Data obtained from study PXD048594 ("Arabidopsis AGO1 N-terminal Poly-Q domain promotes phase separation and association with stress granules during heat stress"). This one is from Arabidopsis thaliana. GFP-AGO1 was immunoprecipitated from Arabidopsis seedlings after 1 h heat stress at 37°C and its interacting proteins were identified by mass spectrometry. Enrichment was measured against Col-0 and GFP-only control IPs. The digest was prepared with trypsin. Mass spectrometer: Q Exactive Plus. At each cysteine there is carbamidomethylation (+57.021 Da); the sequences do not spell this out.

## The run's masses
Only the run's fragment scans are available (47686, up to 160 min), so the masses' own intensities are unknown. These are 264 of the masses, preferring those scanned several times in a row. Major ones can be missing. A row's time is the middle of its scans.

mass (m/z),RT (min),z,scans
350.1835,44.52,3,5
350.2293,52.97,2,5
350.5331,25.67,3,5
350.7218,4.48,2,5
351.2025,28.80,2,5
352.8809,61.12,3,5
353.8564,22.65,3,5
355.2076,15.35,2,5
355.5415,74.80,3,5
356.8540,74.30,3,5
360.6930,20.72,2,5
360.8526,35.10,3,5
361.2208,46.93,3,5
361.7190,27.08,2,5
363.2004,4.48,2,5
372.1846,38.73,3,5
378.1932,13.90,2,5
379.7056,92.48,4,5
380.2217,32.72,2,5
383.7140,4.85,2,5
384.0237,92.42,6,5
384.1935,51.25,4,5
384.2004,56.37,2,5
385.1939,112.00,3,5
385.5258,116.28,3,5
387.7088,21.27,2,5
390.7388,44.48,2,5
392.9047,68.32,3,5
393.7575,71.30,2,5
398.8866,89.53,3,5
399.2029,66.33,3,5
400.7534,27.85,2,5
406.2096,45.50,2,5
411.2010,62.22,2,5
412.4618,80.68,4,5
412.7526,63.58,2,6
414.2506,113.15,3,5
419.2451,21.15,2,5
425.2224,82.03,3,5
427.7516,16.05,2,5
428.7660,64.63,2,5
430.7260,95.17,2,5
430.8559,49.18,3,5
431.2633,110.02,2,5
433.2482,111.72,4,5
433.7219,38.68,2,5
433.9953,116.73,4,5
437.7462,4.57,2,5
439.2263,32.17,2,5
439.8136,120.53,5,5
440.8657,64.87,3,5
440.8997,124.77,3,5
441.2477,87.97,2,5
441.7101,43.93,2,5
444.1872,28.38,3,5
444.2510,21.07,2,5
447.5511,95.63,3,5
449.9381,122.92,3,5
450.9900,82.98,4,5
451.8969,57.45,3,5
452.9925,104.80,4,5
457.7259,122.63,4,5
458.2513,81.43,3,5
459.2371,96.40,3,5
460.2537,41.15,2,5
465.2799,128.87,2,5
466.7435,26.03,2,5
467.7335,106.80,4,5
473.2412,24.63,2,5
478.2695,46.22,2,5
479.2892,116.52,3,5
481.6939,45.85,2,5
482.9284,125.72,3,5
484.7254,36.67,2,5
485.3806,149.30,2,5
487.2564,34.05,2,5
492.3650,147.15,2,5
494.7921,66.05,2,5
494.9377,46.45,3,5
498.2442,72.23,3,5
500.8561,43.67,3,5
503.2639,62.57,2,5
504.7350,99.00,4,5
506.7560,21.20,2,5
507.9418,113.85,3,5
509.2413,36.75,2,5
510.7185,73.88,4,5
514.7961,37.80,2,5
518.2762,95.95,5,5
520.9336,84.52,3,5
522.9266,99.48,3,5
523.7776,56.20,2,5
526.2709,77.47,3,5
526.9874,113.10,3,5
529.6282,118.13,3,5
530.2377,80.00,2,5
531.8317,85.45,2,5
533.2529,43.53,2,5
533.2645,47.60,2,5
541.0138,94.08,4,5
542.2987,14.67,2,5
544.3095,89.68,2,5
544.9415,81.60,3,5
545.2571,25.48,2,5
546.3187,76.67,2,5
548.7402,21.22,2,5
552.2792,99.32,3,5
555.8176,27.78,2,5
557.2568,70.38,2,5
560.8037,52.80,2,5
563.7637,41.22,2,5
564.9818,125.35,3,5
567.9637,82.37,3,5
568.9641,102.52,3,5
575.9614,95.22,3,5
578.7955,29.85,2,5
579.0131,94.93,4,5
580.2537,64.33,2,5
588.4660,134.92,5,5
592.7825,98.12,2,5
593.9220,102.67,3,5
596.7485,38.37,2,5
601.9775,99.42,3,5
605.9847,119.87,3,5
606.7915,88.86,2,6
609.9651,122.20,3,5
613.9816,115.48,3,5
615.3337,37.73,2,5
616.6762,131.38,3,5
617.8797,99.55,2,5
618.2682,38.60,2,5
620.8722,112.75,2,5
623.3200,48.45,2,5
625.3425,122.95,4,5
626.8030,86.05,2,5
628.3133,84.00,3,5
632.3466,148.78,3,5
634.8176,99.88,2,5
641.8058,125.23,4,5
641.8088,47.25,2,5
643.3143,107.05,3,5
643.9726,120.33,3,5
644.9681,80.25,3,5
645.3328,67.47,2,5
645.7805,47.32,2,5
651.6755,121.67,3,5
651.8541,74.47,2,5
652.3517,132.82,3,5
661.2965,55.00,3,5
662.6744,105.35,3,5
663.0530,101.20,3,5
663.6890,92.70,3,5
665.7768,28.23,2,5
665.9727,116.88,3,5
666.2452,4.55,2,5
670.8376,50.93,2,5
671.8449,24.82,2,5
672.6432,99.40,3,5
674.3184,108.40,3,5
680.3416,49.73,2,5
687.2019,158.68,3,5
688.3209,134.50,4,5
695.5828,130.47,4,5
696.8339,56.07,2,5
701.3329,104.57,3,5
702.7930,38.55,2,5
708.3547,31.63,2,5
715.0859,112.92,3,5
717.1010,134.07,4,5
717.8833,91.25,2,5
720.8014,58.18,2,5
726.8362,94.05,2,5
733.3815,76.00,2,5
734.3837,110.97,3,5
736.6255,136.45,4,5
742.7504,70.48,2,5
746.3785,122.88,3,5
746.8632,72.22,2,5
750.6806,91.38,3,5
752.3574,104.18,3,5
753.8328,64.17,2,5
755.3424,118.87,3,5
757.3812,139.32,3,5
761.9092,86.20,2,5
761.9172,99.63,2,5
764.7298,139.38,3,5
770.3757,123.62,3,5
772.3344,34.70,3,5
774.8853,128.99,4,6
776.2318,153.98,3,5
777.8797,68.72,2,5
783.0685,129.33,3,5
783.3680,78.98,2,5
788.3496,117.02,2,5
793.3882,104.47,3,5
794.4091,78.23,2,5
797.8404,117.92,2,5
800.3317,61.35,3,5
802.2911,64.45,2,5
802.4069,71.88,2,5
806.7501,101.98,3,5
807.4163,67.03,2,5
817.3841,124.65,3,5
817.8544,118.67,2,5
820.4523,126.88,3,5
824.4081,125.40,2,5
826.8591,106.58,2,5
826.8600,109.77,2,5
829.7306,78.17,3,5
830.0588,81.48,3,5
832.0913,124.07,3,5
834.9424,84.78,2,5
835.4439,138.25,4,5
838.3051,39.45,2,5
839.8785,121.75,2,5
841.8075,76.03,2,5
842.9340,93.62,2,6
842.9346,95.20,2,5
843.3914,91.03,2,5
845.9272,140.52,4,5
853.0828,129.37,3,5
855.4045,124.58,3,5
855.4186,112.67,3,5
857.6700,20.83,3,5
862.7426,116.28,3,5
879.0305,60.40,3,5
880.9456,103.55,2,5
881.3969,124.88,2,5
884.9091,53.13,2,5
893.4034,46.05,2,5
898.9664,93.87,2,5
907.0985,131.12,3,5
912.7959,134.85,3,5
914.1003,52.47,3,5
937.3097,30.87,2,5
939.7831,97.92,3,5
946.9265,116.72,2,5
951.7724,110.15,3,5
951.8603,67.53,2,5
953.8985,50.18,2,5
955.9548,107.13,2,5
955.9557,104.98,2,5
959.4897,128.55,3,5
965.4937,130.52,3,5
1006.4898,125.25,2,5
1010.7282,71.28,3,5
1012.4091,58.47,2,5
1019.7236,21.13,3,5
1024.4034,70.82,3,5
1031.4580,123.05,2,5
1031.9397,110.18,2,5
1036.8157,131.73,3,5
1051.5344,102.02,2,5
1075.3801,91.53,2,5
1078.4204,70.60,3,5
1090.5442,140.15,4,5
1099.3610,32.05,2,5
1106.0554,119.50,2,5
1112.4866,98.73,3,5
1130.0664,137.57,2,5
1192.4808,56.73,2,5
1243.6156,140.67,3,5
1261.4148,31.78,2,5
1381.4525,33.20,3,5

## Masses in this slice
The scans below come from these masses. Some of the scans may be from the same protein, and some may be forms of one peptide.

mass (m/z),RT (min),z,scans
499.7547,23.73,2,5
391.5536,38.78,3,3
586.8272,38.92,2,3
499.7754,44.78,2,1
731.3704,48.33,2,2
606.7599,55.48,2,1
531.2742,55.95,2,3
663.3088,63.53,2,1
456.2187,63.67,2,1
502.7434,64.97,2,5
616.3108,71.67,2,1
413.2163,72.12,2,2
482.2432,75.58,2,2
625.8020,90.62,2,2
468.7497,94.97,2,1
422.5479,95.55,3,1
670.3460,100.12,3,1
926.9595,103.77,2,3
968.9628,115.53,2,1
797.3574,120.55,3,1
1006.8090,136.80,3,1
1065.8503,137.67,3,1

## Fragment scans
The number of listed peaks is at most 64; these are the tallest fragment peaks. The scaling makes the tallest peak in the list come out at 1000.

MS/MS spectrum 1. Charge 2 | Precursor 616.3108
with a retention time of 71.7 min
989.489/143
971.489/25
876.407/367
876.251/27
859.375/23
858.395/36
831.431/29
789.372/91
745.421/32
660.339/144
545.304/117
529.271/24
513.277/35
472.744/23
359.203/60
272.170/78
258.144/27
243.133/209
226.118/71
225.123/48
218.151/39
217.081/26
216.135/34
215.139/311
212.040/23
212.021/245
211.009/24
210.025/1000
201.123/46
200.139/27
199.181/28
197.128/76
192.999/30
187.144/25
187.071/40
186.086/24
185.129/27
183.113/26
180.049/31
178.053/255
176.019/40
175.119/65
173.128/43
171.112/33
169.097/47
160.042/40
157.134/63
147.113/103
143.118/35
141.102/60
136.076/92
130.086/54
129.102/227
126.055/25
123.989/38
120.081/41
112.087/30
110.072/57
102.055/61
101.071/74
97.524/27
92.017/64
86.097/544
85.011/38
Fragment matches:
* 86.097 = imm L/I
* 876.407 = y(8)
* 215.139 = a(2)
* 243.133 = b(2)
* 989.489 = y(9)
* 545.304 = y(5)
* 789.372 = y(7)
* 272.170 = y(2)
* 175.119 = y(1)
* 102.055 = a(1)
* 359.203 = y(3)
* 225.123 = b(2)-H2O
* 858.395 = y(8)-H2O
* 112.087 = imm R-NH3
* 859.375 = y(8)-NH3
Assignment: ELISEDSVSPR, probability 99%

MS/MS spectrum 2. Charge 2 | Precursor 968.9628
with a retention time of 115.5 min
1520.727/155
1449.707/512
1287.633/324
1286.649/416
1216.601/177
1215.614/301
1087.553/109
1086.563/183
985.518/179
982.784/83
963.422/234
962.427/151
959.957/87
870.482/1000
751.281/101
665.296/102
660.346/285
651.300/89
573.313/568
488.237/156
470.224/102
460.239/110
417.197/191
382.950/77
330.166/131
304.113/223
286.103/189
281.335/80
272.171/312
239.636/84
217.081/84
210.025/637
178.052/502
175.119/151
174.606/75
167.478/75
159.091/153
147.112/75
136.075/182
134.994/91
Fragment matches:
* 870.482 = y(8)
* 573.313 = y(5)
* 1449.707 = y(13)
* 1286.649 = y(12)
* 272.171 = y(2)
* 1215.614 = y(11)
* 660.346 = y(6)
* 304.113 = b(3)
* 417.197 = b(4)
* 286.103 = b(3)-H2O
* 1086.563 = y(10)
* 136.075 = imm Y
* 985.518 = y(9)
* 488.237 = b(5)
* 1520.727 = y(14)
* 175.119 = y(1)
* 330.166 = SEL internal
* 460.239 = a(5)
* 470.224 = b(5)-H2O
* 651.300 = b(6)
* 959.957 = p-H2O²⁺
* 217.081 = SE internal
Assignment: SSELAYAETDPISPGFPR, probability 90%

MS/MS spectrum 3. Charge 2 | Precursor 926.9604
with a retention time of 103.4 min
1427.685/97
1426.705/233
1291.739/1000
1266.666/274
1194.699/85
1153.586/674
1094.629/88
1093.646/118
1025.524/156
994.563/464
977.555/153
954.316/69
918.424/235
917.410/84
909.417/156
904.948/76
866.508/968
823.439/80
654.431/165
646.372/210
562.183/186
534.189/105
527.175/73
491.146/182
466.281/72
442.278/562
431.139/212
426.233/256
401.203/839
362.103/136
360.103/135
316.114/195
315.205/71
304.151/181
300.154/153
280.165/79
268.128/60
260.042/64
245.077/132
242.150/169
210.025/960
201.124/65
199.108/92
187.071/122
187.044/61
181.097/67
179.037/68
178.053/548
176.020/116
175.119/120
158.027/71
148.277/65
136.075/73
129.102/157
Fragment matches:
* 1291.739 = y(12)
* 866.508 = y(8)
* 442.278 = y(4)
* 994.563 = y(9)
* 426.233 = PTVQ internal
* 431.139 = DDEA internal
* 646.372 = y(12)²⁺
* 316.114 = DEA internal
* 562.183 = b(5)
* 491.146 = b(4)
* 654.431 = y(6)
* 362.103 = b(3)
* 360.103 = DDE internal
* 175.119 = y(1)
* 1093.646 = y(10)
* 534.189 = a(5)
Assignment: MDDEAPTVQPDLVPVAR, probability 99%

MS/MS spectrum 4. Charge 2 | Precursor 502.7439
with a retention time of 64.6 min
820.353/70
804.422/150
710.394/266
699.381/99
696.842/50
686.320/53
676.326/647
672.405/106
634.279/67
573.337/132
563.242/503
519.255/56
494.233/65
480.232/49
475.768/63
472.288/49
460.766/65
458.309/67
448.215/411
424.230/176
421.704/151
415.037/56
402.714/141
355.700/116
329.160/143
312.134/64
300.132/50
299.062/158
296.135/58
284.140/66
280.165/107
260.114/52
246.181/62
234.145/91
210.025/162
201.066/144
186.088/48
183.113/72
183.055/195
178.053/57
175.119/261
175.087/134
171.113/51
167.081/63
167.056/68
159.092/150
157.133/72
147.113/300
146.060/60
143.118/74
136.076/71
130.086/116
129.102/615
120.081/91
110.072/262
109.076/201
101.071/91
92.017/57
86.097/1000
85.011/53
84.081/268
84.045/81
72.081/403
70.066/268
Fragment matches:
* 86.097 = imm L/I
* 448.215 = y(4)
* 175.119 = y(1)
* 159.092 = imm W
* 84.045 = imm E-H2O
* 157.133 = a(2)
* 820.353 = y(7)
* 634.279 = y(6)
* 494.233 = p-NH3²⁺
* 519.255 = y(5)
Assignment: IAWDASGER, probability 99%
Likely co-fragmented peptide: GTHHDIIGR (2+, m/z 503.26): b(3) 296.135, y(4) 458.309, y(5) 573.337, y(6) 710.394

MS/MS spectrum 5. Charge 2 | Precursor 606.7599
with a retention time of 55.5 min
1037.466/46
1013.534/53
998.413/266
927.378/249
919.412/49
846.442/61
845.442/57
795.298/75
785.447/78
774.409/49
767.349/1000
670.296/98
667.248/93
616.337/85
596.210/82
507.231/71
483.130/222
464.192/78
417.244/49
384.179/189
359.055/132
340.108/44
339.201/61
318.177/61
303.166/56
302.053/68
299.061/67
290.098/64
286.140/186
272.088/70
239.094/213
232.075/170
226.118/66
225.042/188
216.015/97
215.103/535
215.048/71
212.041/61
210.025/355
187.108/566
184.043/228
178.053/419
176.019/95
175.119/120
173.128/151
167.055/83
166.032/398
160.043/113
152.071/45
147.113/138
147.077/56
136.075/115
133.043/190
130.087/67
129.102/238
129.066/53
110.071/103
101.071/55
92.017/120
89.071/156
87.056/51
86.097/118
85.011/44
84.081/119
Fragment matches:
* 767.349 = y(6)
* 187.108 = a(2)
* 215.103 = b(2)
* 998.413 = y(8)
* 927.378 = y(7)
* 133.043 = imm C(cam)
* 384.179 = y(6)²⁺
* 286.140 = b(3)
* 175.119 = y(1)
* 136.075 = imm Y
* 670.296 = y(5)
* 464.192 = y(7)²⁺
* 507.231 = y(4)
Assignment: DVACPYCTAR, probability 99%

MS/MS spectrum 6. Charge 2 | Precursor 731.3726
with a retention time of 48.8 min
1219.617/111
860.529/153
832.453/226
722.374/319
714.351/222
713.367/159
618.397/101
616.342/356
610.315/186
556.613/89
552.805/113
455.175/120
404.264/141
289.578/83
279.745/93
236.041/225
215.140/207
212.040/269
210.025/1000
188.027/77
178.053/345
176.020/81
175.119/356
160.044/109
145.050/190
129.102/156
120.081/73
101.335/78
Fragment matches: none
Assignment: unknown

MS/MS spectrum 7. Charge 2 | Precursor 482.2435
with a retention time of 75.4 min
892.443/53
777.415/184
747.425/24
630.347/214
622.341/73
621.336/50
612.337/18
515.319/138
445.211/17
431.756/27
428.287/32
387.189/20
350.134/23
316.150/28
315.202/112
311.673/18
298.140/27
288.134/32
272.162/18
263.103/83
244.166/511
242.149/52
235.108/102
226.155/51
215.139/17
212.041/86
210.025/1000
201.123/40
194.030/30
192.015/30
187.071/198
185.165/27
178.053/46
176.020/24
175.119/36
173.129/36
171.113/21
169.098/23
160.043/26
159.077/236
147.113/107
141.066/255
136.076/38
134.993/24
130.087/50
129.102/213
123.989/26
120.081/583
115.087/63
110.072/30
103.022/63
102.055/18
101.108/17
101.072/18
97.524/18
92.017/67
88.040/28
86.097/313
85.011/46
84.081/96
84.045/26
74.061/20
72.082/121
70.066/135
Fragment matches:
* 120.081 = imm F
* 244.166 = y(2)
* 86.097 = imm L/I
* 159.077 = a(2)
* 630.347 = y(6)
* 129.102 = y(1)-H2O
* 187.071 = b(2)
* 777.415 = y(7)
* 515.319 = y(5)
* 70.066 = imm P
* 315.202 = y(3)
* 147.113 = y(1)
* 235.108 = DF-CO internal
* 84.081 = imm K-NH3
* 263.103 = DF internal
* 892.443 = y(8)
* 226.155 = y(2)-H2O
* 130.087 = y(1)-NH3
* 201.123 = SL internal
* 173.129 = SL-CO internal
* 428.287 = y(4)
* 316.150 = DSL internal
* 88.040 = imm D
* 298.140 = DSL-H2O internal
* 350.134 = FDS internal
* 169.098 = AP internal
* 387.189 = DSLA internal
* 272.162 = SLA internal
* 612.337 = y(6)-H2O
* 101.108 = imm K
Assignment: ADFDSLAPK, probability 99%

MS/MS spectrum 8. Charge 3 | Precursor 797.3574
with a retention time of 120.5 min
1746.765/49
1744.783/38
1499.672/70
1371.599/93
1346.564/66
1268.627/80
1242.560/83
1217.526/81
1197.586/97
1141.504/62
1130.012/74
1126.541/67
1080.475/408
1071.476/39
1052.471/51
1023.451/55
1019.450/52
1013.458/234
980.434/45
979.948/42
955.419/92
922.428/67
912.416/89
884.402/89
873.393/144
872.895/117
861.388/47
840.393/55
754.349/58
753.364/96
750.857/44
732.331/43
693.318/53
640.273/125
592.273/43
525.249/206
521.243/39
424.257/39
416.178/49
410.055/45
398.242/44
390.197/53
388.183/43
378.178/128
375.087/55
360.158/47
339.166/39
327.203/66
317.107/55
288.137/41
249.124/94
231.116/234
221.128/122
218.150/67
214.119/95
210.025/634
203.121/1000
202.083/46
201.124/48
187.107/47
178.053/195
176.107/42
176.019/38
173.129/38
Fragment matches:
* 203.121 = a(2)
* 1080.475 = y(20)²⁺
* 231.116 = b(2)
* 1013.458 = y(8)
* 525.249 = y(4)
* 873.393 = y(15)²⁺+i
* 378.178 = y(3)
* 640.273 = y(5)
* 872.895 = y(15)²⁺
* 753.364 = y(6)
* 214.119 = VGG internal
* 1371.599 = y(11)
* 884.402 = y(7)
* 1242.560 = y(10)
* 1130.012 = y(21)²⁺
* 1499.672 = y(12)
* 218.150 = y(2)
* 922.428 = y(16)²⁺
* 1141.504 = y(9)
* 317.107 = GGSD internal
* 1023.451 = y(18)²⁺
* 1019.450 = b(11)
* 201.124 = y(2)-NH3
* 360.158 = MLD internal
* 202.083 = GGS internal
* 979.948 = y(17)²⁺
* 288.137 = b(3)
* 1071.476 = y(20)-H2O²⁺
* 1744.783 = y(15)
Assignment: MVGGSDVGGMKETQEMLDFCAK, probability 99%

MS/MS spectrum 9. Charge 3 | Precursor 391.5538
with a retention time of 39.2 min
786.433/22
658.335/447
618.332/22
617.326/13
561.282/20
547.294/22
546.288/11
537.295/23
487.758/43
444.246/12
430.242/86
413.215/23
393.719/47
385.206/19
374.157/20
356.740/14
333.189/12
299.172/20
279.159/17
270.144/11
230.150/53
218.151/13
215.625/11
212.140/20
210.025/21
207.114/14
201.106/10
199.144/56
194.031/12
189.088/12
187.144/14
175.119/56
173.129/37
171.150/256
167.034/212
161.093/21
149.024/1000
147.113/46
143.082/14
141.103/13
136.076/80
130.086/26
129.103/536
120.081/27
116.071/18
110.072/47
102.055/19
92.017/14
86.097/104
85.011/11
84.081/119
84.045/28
Fragment matches:
* 658.335 = y(6)
* 171.150 = a(2)
* 84.081 = imm K-NH3
* 430.242 = y(4)
* 199.144 = b(2)
* 175.119 = y(1)
* 393.719 = y(7)²⁺
* 487.758 = y(9)²⁺
* 413.215 = y(4)-NH3
* 537.295 = y(10)²⁺
* 786.433 = y(7)
* 561.282 = y(5)
* 385.206 = y(7)-NH3²⁺
* 207.114 = y(4)-NH3²⁺
* 333.189 = y(3)
* 444.246 = y(8)²⁺
* 215.625 = y(4)²⁺
Assignment: VVSTKPMPGTR, probability 99%

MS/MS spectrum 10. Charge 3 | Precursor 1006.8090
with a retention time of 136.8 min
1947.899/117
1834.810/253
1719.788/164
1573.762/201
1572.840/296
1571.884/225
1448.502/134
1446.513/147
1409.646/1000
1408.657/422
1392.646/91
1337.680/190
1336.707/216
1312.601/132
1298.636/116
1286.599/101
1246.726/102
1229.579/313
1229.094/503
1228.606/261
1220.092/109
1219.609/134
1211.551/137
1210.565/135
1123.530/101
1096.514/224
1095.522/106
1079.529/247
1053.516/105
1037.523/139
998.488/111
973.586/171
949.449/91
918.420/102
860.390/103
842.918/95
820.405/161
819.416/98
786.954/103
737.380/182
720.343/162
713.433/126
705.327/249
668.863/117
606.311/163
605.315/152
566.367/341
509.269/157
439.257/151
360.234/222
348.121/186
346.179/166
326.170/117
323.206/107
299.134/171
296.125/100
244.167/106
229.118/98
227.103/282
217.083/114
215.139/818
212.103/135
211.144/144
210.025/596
Fragment matches:
* 1409.646 = y(12)
* 215.139 = b(2)
* 1228.606 = y(21)²⁺
* 1834.810 = y(15)
* 705.327 = y(12)²⁺
* 1079.529 = y(18)²⁺
* 1096.514 = y(9)
* 360.234 = y(3)
* 346.179 = b(3)
* 1719.788 = y(14)
* 606.311 = y(5)
* 820.405 = y(7)
* 439.257 = PIID internal
* 1211.551 = y(10)
* 1312.601 = y(11)
* 1947.899 = y(16)
* 1298.636 = b(12)
* 1220.092 = y(21)-NH3²⁺
* 1053.516 = b(10)-NH3
* 860.390 = b(8)
* 949.449 = y(8)
* 1392.646 = y(12)-NH3
Assignment: TLMTDPNSPIIDFYPTDFEVDMN(+0.98)GKR at M+1, probability 90%

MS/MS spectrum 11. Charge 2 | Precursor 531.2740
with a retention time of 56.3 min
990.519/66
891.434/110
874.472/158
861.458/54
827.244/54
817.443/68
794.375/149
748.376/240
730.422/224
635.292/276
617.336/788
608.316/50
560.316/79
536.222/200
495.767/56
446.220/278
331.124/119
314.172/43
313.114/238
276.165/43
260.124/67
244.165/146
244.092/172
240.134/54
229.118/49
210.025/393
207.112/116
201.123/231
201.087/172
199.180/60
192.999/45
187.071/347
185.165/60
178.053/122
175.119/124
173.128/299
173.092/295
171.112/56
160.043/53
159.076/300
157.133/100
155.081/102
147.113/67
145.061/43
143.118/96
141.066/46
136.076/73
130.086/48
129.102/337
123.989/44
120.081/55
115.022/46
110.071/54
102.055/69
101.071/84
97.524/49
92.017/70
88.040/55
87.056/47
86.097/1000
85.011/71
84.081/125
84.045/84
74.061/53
Fragment matches:
* 86.097 = imm L/I
* 173.092 = a(2)
* 635.292 = y(5)
* 748.376 = y(6)
* 536.222 = y(4)
* 201.087 = b(2)
* 175.119 = y(1)
* 84.045 = imm E-H2O
* 102.055 = a(1)
* 861.458 = y(7)
* 87.056 = imm N
* 314.172 = b(3)
Assignment: EAILVNCSR, probability 99%

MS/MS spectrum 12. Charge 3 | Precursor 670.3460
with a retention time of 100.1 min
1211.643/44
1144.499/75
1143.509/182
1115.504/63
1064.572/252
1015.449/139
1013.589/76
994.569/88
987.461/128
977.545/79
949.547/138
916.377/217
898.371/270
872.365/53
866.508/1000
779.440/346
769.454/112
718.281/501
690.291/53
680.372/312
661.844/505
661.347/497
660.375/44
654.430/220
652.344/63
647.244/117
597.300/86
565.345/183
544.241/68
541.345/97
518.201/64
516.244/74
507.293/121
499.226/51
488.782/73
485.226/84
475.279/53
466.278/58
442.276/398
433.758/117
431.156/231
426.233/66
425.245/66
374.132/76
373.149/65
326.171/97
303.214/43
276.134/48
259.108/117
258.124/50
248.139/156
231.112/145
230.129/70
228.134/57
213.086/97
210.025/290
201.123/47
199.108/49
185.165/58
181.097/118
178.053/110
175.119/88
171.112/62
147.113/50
Against scan 3, this peptide measures about 156.11 Da heavier. Recurring here: that scan's y(1), y(4), y(6), y(8) and y(9). Shifted by that mass: that scan's b(3) to 518.201 (b(4) here), b(4) to 647.244 (b(5) here), b(5) to 718.281 (b(6) here).
Fragment matches:
* 866.508 = y(8)
* 718.281 = b(6)
* 442.276 = y(4)
* 898.371 = b(8)-H2O
* 654.430 = y(6)
* 916.377 = b(8)
* 1143.509 = b(10)
* 1015.449 = b(9)
* 987.461 = a(9)
* 181.097 = PT-H2O internal
* 647.244 = b(5)
* 433.758 = y(8)²⁺
* 769.454 = y(7)
* 326.171 = PDL internal
* 541.345 = y(5)
* 213.086 = PD internal
* 994.569 = y(9)
* 175.119 = y(1)
* 977.545 = y(9)-NH3
* 488.782 = y(9)-H2O²⁺
* 426.233 = PTVQ internal
* 518.201 = b(4)
* 171.112 = VA internal
* 228.134 = VQ internal
* 690.291 = a(6)
* 499.226 = b(9)-H2O²⁺
* 199.108 = PT internal
* 201.123 = TV internal
Assignment: RMDDEAPTVQPDLVPVAR, probability 90%
Likely co-fragmented peptide: QFDGLVDVYRK (2+, m/z 670.35): y(1) 147.113, b(2) 276.134, y(2) 303.214, y(3) 466.278, y(4) 565.345, y(5) 680.372, y(6) 779.440, y(8) 949.547, y(9) 1064.572, y(10) 1211.643

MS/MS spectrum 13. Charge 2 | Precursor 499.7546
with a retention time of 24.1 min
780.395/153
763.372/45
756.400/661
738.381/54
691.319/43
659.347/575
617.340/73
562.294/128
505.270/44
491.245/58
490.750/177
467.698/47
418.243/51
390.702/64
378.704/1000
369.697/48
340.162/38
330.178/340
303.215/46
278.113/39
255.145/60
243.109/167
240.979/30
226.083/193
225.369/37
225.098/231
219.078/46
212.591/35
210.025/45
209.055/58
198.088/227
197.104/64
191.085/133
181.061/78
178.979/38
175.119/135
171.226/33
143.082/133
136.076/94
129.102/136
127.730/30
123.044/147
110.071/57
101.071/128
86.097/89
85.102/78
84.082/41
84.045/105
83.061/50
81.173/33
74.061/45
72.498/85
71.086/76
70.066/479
Fragment matches:
* 378.704 = y(8)²⁺
* 756.400 = y(8)
* 659.347 = y(7)
* 70.066 = imm P
* 330.178 = y(7)²⁺
* 225.098 = b(2)-H2O
* 226.083 = b(2)-NH3
* 490.750 = p-H2O²⁺
* 243.109 = b(2)
* 175.119 = y(1)
* 101.071 = a(1)
* 562.294 = y(6)
* 84.045 = imm Q-NH3
* 491.245 = p-NH3²⁺
* 418.243 = y(4)
* 369.697 = y(8)-H2O²⁺
* 505.270 = y(5)
* 340.162 = b(3)
Assignment: QNPPGSVSGR, probability 99%

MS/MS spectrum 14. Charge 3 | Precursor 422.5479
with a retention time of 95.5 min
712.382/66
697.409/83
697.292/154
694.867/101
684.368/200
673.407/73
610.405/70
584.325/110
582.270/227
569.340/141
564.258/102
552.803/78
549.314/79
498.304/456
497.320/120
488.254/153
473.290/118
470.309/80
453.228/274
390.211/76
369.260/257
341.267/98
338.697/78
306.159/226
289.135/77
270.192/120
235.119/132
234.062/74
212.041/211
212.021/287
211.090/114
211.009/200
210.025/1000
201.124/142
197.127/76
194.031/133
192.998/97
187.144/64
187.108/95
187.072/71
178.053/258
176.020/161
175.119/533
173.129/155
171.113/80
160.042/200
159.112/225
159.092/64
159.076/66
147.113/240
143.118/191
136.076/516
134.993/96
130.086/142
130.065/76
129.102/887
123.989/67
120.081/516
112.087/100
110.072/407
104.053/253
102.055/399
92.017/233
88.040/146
Fragment matches:
* 175.119 = y(1)
* 120.081 = imm F
* 498.304 = b(4)
* 102.055 = imm E
* 453.228 = y(3)
* 369.260 = b(3)
* 104.053 = imm M
* 582.270 = y(4)
* 306.159 = y(2)
* 684.368 = b(6)
* 697.292 = y(5)
* 88.040 = imm D
* 569.340 = b(5)
* 270.192 = b(2)
* 564.258 = y(4)-H2O
* 112.087 = imm R-NH3
* 341.267 = a(3)
* 470.309 = a(4)
* 289.135 = y(2)-NH3
Assignment: RIVEADEFMR, probability 99%

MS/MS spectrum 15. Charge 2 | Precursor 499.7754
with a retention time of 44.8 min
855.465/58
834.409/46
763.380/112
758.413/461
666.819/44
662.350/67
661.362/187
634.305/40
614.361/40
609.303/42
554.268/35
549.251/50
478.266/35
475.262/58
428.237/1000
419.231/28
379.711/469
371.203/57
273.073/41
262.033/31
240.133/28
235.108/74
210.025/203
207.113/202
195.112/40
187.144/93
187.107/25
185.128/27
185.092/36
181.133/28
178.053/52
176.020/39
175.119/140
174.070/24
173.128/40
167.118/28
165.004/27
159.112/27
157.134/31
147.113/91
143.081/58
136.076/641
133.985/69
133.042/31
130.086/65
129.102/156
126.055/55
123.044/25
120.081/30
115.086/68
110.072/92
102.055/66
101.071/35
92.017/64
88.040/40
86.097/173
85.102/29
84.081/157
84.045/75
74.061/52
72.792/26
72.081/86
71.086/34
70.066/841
Fragment matches:
* 428.237 = y(8)²⁺
* 70.066 = imm P
* 379.711 = y(7)²⁺
* 758.413 = y(7)
* 661.362 = y(6)
* 175.119 = y(1)
* 72.081 = imm V
* 115.086 = a(2)
* 855.465 = y(8)
* 143.081 = b(2)
* 475.262 = y(4)
* 371.203 = y(3)-NH3
* 195.112 = PP internal
* 185.092 = PS internal
* 240.133 = b(3)
* 167.118 = PP-CO internal
* 419.231 = y(8)-H2O²⁺
* 159.112 = SV-CO internal
* 187.107 = SV internal
Assignment: AAPPSVSNVR at M+1, probability 98%

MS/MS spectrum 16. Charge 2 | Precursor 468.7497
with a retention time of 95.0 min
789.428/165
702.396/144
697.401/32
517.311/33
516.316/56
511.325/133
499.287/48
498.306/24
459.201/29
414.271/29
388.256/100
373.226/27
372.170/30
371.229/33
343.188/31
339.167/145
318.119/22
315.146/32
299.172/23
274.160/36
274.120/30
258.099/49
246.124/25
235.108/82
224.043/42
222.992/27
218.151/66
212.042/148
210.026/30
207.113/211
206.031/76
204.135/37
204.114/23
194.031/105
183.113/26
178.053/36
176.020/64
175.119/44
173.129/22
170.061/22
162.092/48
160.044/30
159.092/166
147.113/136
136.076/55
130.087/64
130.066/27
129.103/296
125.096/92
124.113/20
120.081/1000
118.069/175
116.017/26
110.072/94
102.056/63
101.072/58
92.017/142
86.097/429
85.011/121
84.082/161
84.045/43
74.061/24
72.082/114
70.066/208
Fragment matches:
* 120.081 = imm F
* 86.097 = imm L/I
* 129.103 = y(1)-H2O
* 207.113 = a(2)
* 159.092 = imm W
* 789.428 = y(7)
* 84.082 = imm K-NH3
* 702.396 = y(6)
* 147.113 = y(1)
* 388.256 = y(4)
* 235.108 = b(2)
* 218.151 = y(2)
* 130.087 = y(1)-NH3
* 101.072 = imm Q
* 516.316 = y(5)
* 499.287 = y(5)-NH3
* 84.045 = imm Q-NH3
* 371.229 = y(4)-NH3
* 315.146 = WQ internal
* 343.188 = y(6)-NH3²⁺
* 372.170 = WQG internal
* 274.120 = SW internal
* 459.201 = SWQG internal
* 246.124 = SW-CO internal
* 299.172 = QGI internal
Assignment: FSWQGIAK, probability 99%

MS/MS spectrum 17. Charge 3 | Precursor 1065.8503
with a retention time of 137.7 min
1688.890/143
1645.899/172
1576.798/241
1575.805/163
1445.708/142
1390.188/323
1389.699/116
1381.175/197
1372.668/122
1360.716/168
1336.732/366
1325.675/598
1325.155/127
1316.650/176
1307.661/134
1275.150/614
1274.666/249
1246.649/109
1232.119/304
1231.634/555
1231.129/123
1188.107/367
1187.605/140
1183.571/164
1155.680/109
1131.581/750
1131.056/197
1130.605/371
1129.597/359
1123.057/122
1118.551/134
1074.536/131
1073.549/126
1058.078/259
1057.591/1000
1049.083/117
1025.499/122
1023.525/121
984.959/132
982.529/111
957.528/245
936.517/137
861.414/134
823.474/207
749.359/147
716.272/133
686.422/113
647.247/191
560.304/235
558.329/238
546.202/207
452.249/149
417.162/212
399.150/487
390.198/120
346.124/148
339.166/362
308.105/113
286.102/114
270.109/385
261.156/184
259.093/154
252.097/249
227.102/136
Fragment matches: none
Assignment: unknown

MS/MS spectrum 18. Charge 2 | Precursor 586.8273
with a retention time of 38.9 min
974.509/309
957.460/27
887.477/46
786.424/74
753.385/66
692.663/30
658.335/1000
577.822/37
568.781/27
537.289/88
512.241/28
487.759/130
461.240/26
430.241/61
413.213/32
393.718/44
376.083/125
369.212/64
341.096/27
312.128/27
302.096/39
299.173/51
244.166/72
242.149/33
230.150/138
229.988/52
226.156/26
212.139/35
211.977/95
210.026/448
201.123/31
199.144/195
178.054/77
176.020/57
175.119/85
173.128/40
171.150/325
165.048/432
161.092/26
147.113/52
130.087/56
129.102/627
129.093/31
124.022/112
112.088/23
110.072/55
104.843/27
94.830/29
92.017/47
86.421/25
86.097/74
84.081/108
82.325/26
Same neutral mass as scan 9, at another charge and at about the same time. Recurring here: that scan's b(2), y(1), y(4), y(6), y(7), y(7)²⁺, y(9)²⁺ and y(10)²⁺.
Fragment matches:
* 658.335 = y(6)
* 171.150 = a(2)
* 974.509 = y(9)
* 199.144 = b(2)
* 230.150 = TK internal
* 487.759 = y(9)²⁺
* 84.081 = imm K-NH3
* 537.289 = y(10)²⁺
* 175.119 = y(1)
* 786.424 = y(7)
* 369.212 = b(4)-H2O
* 430.241 = y(4)
* 887.477 = y(8)
* 393.718 = y(7)²⁺
* 577.822 = p-H2O²⁺
* 212.139 = TK-H2O internal
* 413.213 = y(4)-NH3
* 226.156 = KP internal
* 112.088 = imm R-NH3
Assignment: VVSTKPMPGTR, probability 99%

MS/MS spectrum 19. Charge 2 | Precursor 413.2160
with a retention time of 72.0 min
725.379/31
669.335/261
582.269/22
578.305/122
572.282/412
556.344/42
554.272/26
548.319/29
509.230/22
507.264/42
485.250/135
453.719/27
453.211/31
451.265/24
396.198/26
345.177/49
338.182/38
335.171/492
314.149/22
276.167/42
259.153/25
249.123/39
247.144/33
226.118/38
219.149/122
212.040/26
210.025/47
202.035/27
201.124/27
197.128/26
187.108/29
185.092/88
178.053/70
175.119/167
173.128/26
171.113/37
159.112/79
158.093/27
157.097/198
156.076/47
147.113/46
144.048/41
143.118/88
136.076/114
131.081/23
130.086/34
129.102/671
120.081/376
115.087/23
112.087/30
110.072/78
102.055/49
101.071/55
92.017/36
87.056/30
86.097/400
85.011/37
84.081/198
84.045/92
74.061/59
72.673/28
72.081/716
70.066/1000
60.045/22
Fragment matches:
* 70.066 = imm P
* 72.081 = imm V
* 129.102 = a(2)
* 335.171 = y(5)²⁺
* 572.282 = y(4)
* 120.081 = imm F
* 669.335 = y(5)
* 157.097 = b(2)
* 175.119 = y(1)
* 485.250 = y(3)
* 136.076 = imm Y
* 185.092 = PS internal
* 338.182 = y(2)
* 112.087 = imm R-NH3
* 158.093 = y(1)-NH3
* 554.272 = y(4)-H2O
* 197.128 = VP internal
* 60.045 = imm S
Assignment: GVPSFYR, probability 99%

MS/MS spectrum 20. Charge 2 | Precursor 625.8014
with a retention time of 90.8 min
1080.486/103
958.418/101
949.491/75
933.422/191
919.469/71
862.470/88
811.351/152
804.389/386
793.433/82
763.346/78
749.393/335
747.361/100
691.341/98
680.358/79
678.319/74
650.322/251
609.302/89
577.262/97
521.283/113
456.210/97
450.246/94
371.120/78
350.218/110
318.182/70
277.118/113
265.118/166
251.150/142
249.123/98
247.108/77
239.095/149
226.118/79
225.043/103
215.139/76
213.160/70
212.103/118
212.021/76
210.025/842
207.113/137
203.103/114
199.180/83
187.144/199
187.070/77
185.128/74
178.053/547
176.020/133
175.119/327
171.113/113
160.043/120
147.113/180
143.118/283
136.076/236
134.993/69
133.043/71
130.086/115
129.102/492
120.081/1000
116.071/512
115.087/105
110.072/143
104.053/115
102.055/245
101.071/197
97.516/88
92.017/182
Fragment matches:
* 120.081 = imm F
* 804.389 = y(8)
* 175.119 = y(1)
* 143.118 = a(2)
* 102.055 = imm E
* 933.422 = y(9)
* 171.113 = b(2)
* 1080.486 = y(10)
* 747.361 = y(7)
* 577.262 = y(5)
* 318.182 = b(3)
Assignment: GIFEGGLESAN(+0.98)R, probability 65%; or GIFEGGLESADR, probability 25%
Another sequence also explains some of the peaks.

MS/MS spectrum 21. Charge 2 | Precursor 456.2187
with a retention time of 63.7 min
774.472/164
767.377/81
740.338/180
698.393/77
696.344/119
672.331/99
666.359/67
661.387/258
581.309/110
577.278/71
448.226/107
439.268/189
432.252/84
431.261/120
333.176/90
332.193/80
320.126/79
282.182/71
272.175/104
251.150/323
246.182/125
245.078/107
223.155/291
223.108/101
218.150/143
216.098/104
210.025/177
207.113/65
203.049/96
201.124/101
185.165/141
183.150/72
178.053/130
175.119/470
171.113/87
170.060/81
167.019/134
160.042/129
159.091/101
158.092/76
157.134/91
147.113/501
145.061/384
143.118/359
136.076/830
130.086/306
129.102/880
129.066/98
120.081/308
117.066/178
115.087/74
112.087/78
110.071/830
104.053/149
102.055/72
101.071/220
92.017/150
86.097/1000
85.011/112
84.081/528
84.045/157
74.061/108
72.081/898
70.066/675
Fragment matches:
* 72.081 = imm V
* 129.102 = y(1)-H2O
* 84.081 = imm K-NH3
* 147.113 = y(1)
* 145.061 = b(2)
* 120.081 = imm F
* 130.086 = y(1)-NH3
* 117.066 = a(2)
* 104.053 = imm M
* 246.182 = y(2)
* 696.344 = y(6)
* 581.309 = y(5)
* 216.098 = b(3)
* 767.377 = y(7)
* 320.126 = DGF internal
Assignment: SGADGFMVK, probability 99%

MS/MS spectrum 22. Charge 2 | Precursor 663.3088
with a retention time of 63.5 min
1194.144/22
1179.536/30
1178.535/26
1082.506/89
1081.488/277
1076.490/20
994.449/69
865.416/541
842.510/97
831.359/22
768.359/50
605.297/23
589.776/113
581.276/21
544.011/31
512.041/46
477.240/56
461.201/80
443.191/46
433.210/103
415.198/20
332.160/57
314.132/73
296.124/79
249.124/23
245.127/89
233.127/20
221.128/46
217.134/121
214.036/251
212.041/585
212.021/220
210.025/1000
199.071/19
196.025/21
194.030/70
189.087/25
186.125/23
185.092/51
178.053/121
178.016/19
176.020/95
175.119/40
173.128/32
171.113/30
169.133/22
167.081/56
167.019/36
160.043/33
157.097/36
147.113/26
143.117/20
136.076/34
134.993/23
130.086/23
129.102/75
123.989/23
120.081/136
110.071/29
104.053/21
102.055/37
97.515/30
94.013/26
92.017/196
Fragment matches:
* 865.416 = y(7)
* 1081.488 = y(9)
* 120.081 = imm F
* 217.134 = a(2)
* 589.776 = y(10)²⁺
* 433.210 = y(7)²⁺
* 245.127 = b(2)
* 461.201 = b(4)
* 296.124 = PSE-H2O internal
* 314.132 = PSE internal
* 994.449 = y(8)
* 332.160 = b(3)
* 477.240 = y(4)
* 768.359 = y(6)
* 443.191 = b(4)-H2O
* 175.119 = y(1)
* 102.055 = imm E
* 136.076 = imm Y
* 1179.536 = y(10)+i
* 1178.535 = y(10)
* 605.297 = y(5)
* 831.359 = b(7)-H2O
Assignment: FPSEPYQSQSR, probability 99%

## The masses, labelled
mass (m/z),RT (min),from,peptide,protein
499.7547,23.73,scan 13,QNPPGSVSGR,XRN3
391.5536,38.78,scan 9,VVSTKPMPGTR,HPR
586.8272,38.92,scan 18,VVSTKPMPGTR,HPR
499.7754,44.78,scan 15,AAPPSVSNVR at M+1,AIR9
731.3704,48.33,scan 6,unknown,-
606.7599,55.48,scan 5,DVACPYCTAR,At2g21390
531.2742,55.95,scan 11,EAILVNCSR,HPR
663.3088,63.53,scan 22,FPSEPYQSQSR,XRN3
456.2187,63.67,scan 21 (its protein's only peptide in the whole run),SGADGFMVK,BBD1 (rests on one peptide)
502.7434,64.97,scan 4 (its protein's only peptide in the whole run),IAWDASGER,AAAS (rests on one peptide)
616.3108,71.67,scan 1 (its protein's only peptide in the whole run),ELISEDSVSPR,RANGAP2 (rests on one peptide)
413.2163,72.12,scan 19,GVPSFYR,XRN3 (or a close relative)
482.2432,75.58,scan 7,ADFDSLAPK,hypothetical protein (A0A7G2F438)
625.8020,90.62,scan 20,GIFEGGLESAN(+0.98)R (uncertain),"At2g21390, if the peptide is right"
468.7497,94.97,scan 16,FSWQGIAK,XRN3
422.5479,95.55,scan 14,RIVEADEFMR,HPR
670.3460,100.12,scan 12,RMDDEAPTVQPDLVPVAR,XRN3
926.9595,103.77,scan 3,MDDEAPTVQPDLVPVAR,XRN3
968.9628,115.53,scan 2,SSELAYAETDPISPGFPR,AIR9
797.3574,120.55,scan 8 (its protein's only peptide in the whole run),MVGGSDVGGMKETQEMLDFCAK,CAD9 (rests on one peptide)
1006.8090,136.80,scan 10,TLMTDPNSPIIDFYPTDFEVDMN(+0.98)GKR at M+1,XRN3
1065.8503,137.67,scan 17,unknown,-

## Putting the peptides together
- Scans 2 and 15: 2 peptides of 187-kDa microtubule-associated protein AIR9 (AIR9, F4IIU4). These scans cover residues 688-697 and 1466-1483 of its 1708 residues.
- Scans 3, 10, 12, 13, 16, 19 and 22: 7 peptides of 5'-3' exoribonuclease 3 (XRN3, Q9FQ03). These scans cover residues 2-8, 430-447, 639-672, 848-857 and 937-947 of its 1020 residues. 1 of the peptides could also come from a close relative.
- Scans 9, 11, 14 and 18: 3 peptides of Glycerate dehydrogenase HPR, peroxisomal (HPR, Q9C9W5). These scans cover residues 18-28, 137-146 and 265-273 of its 386 residues.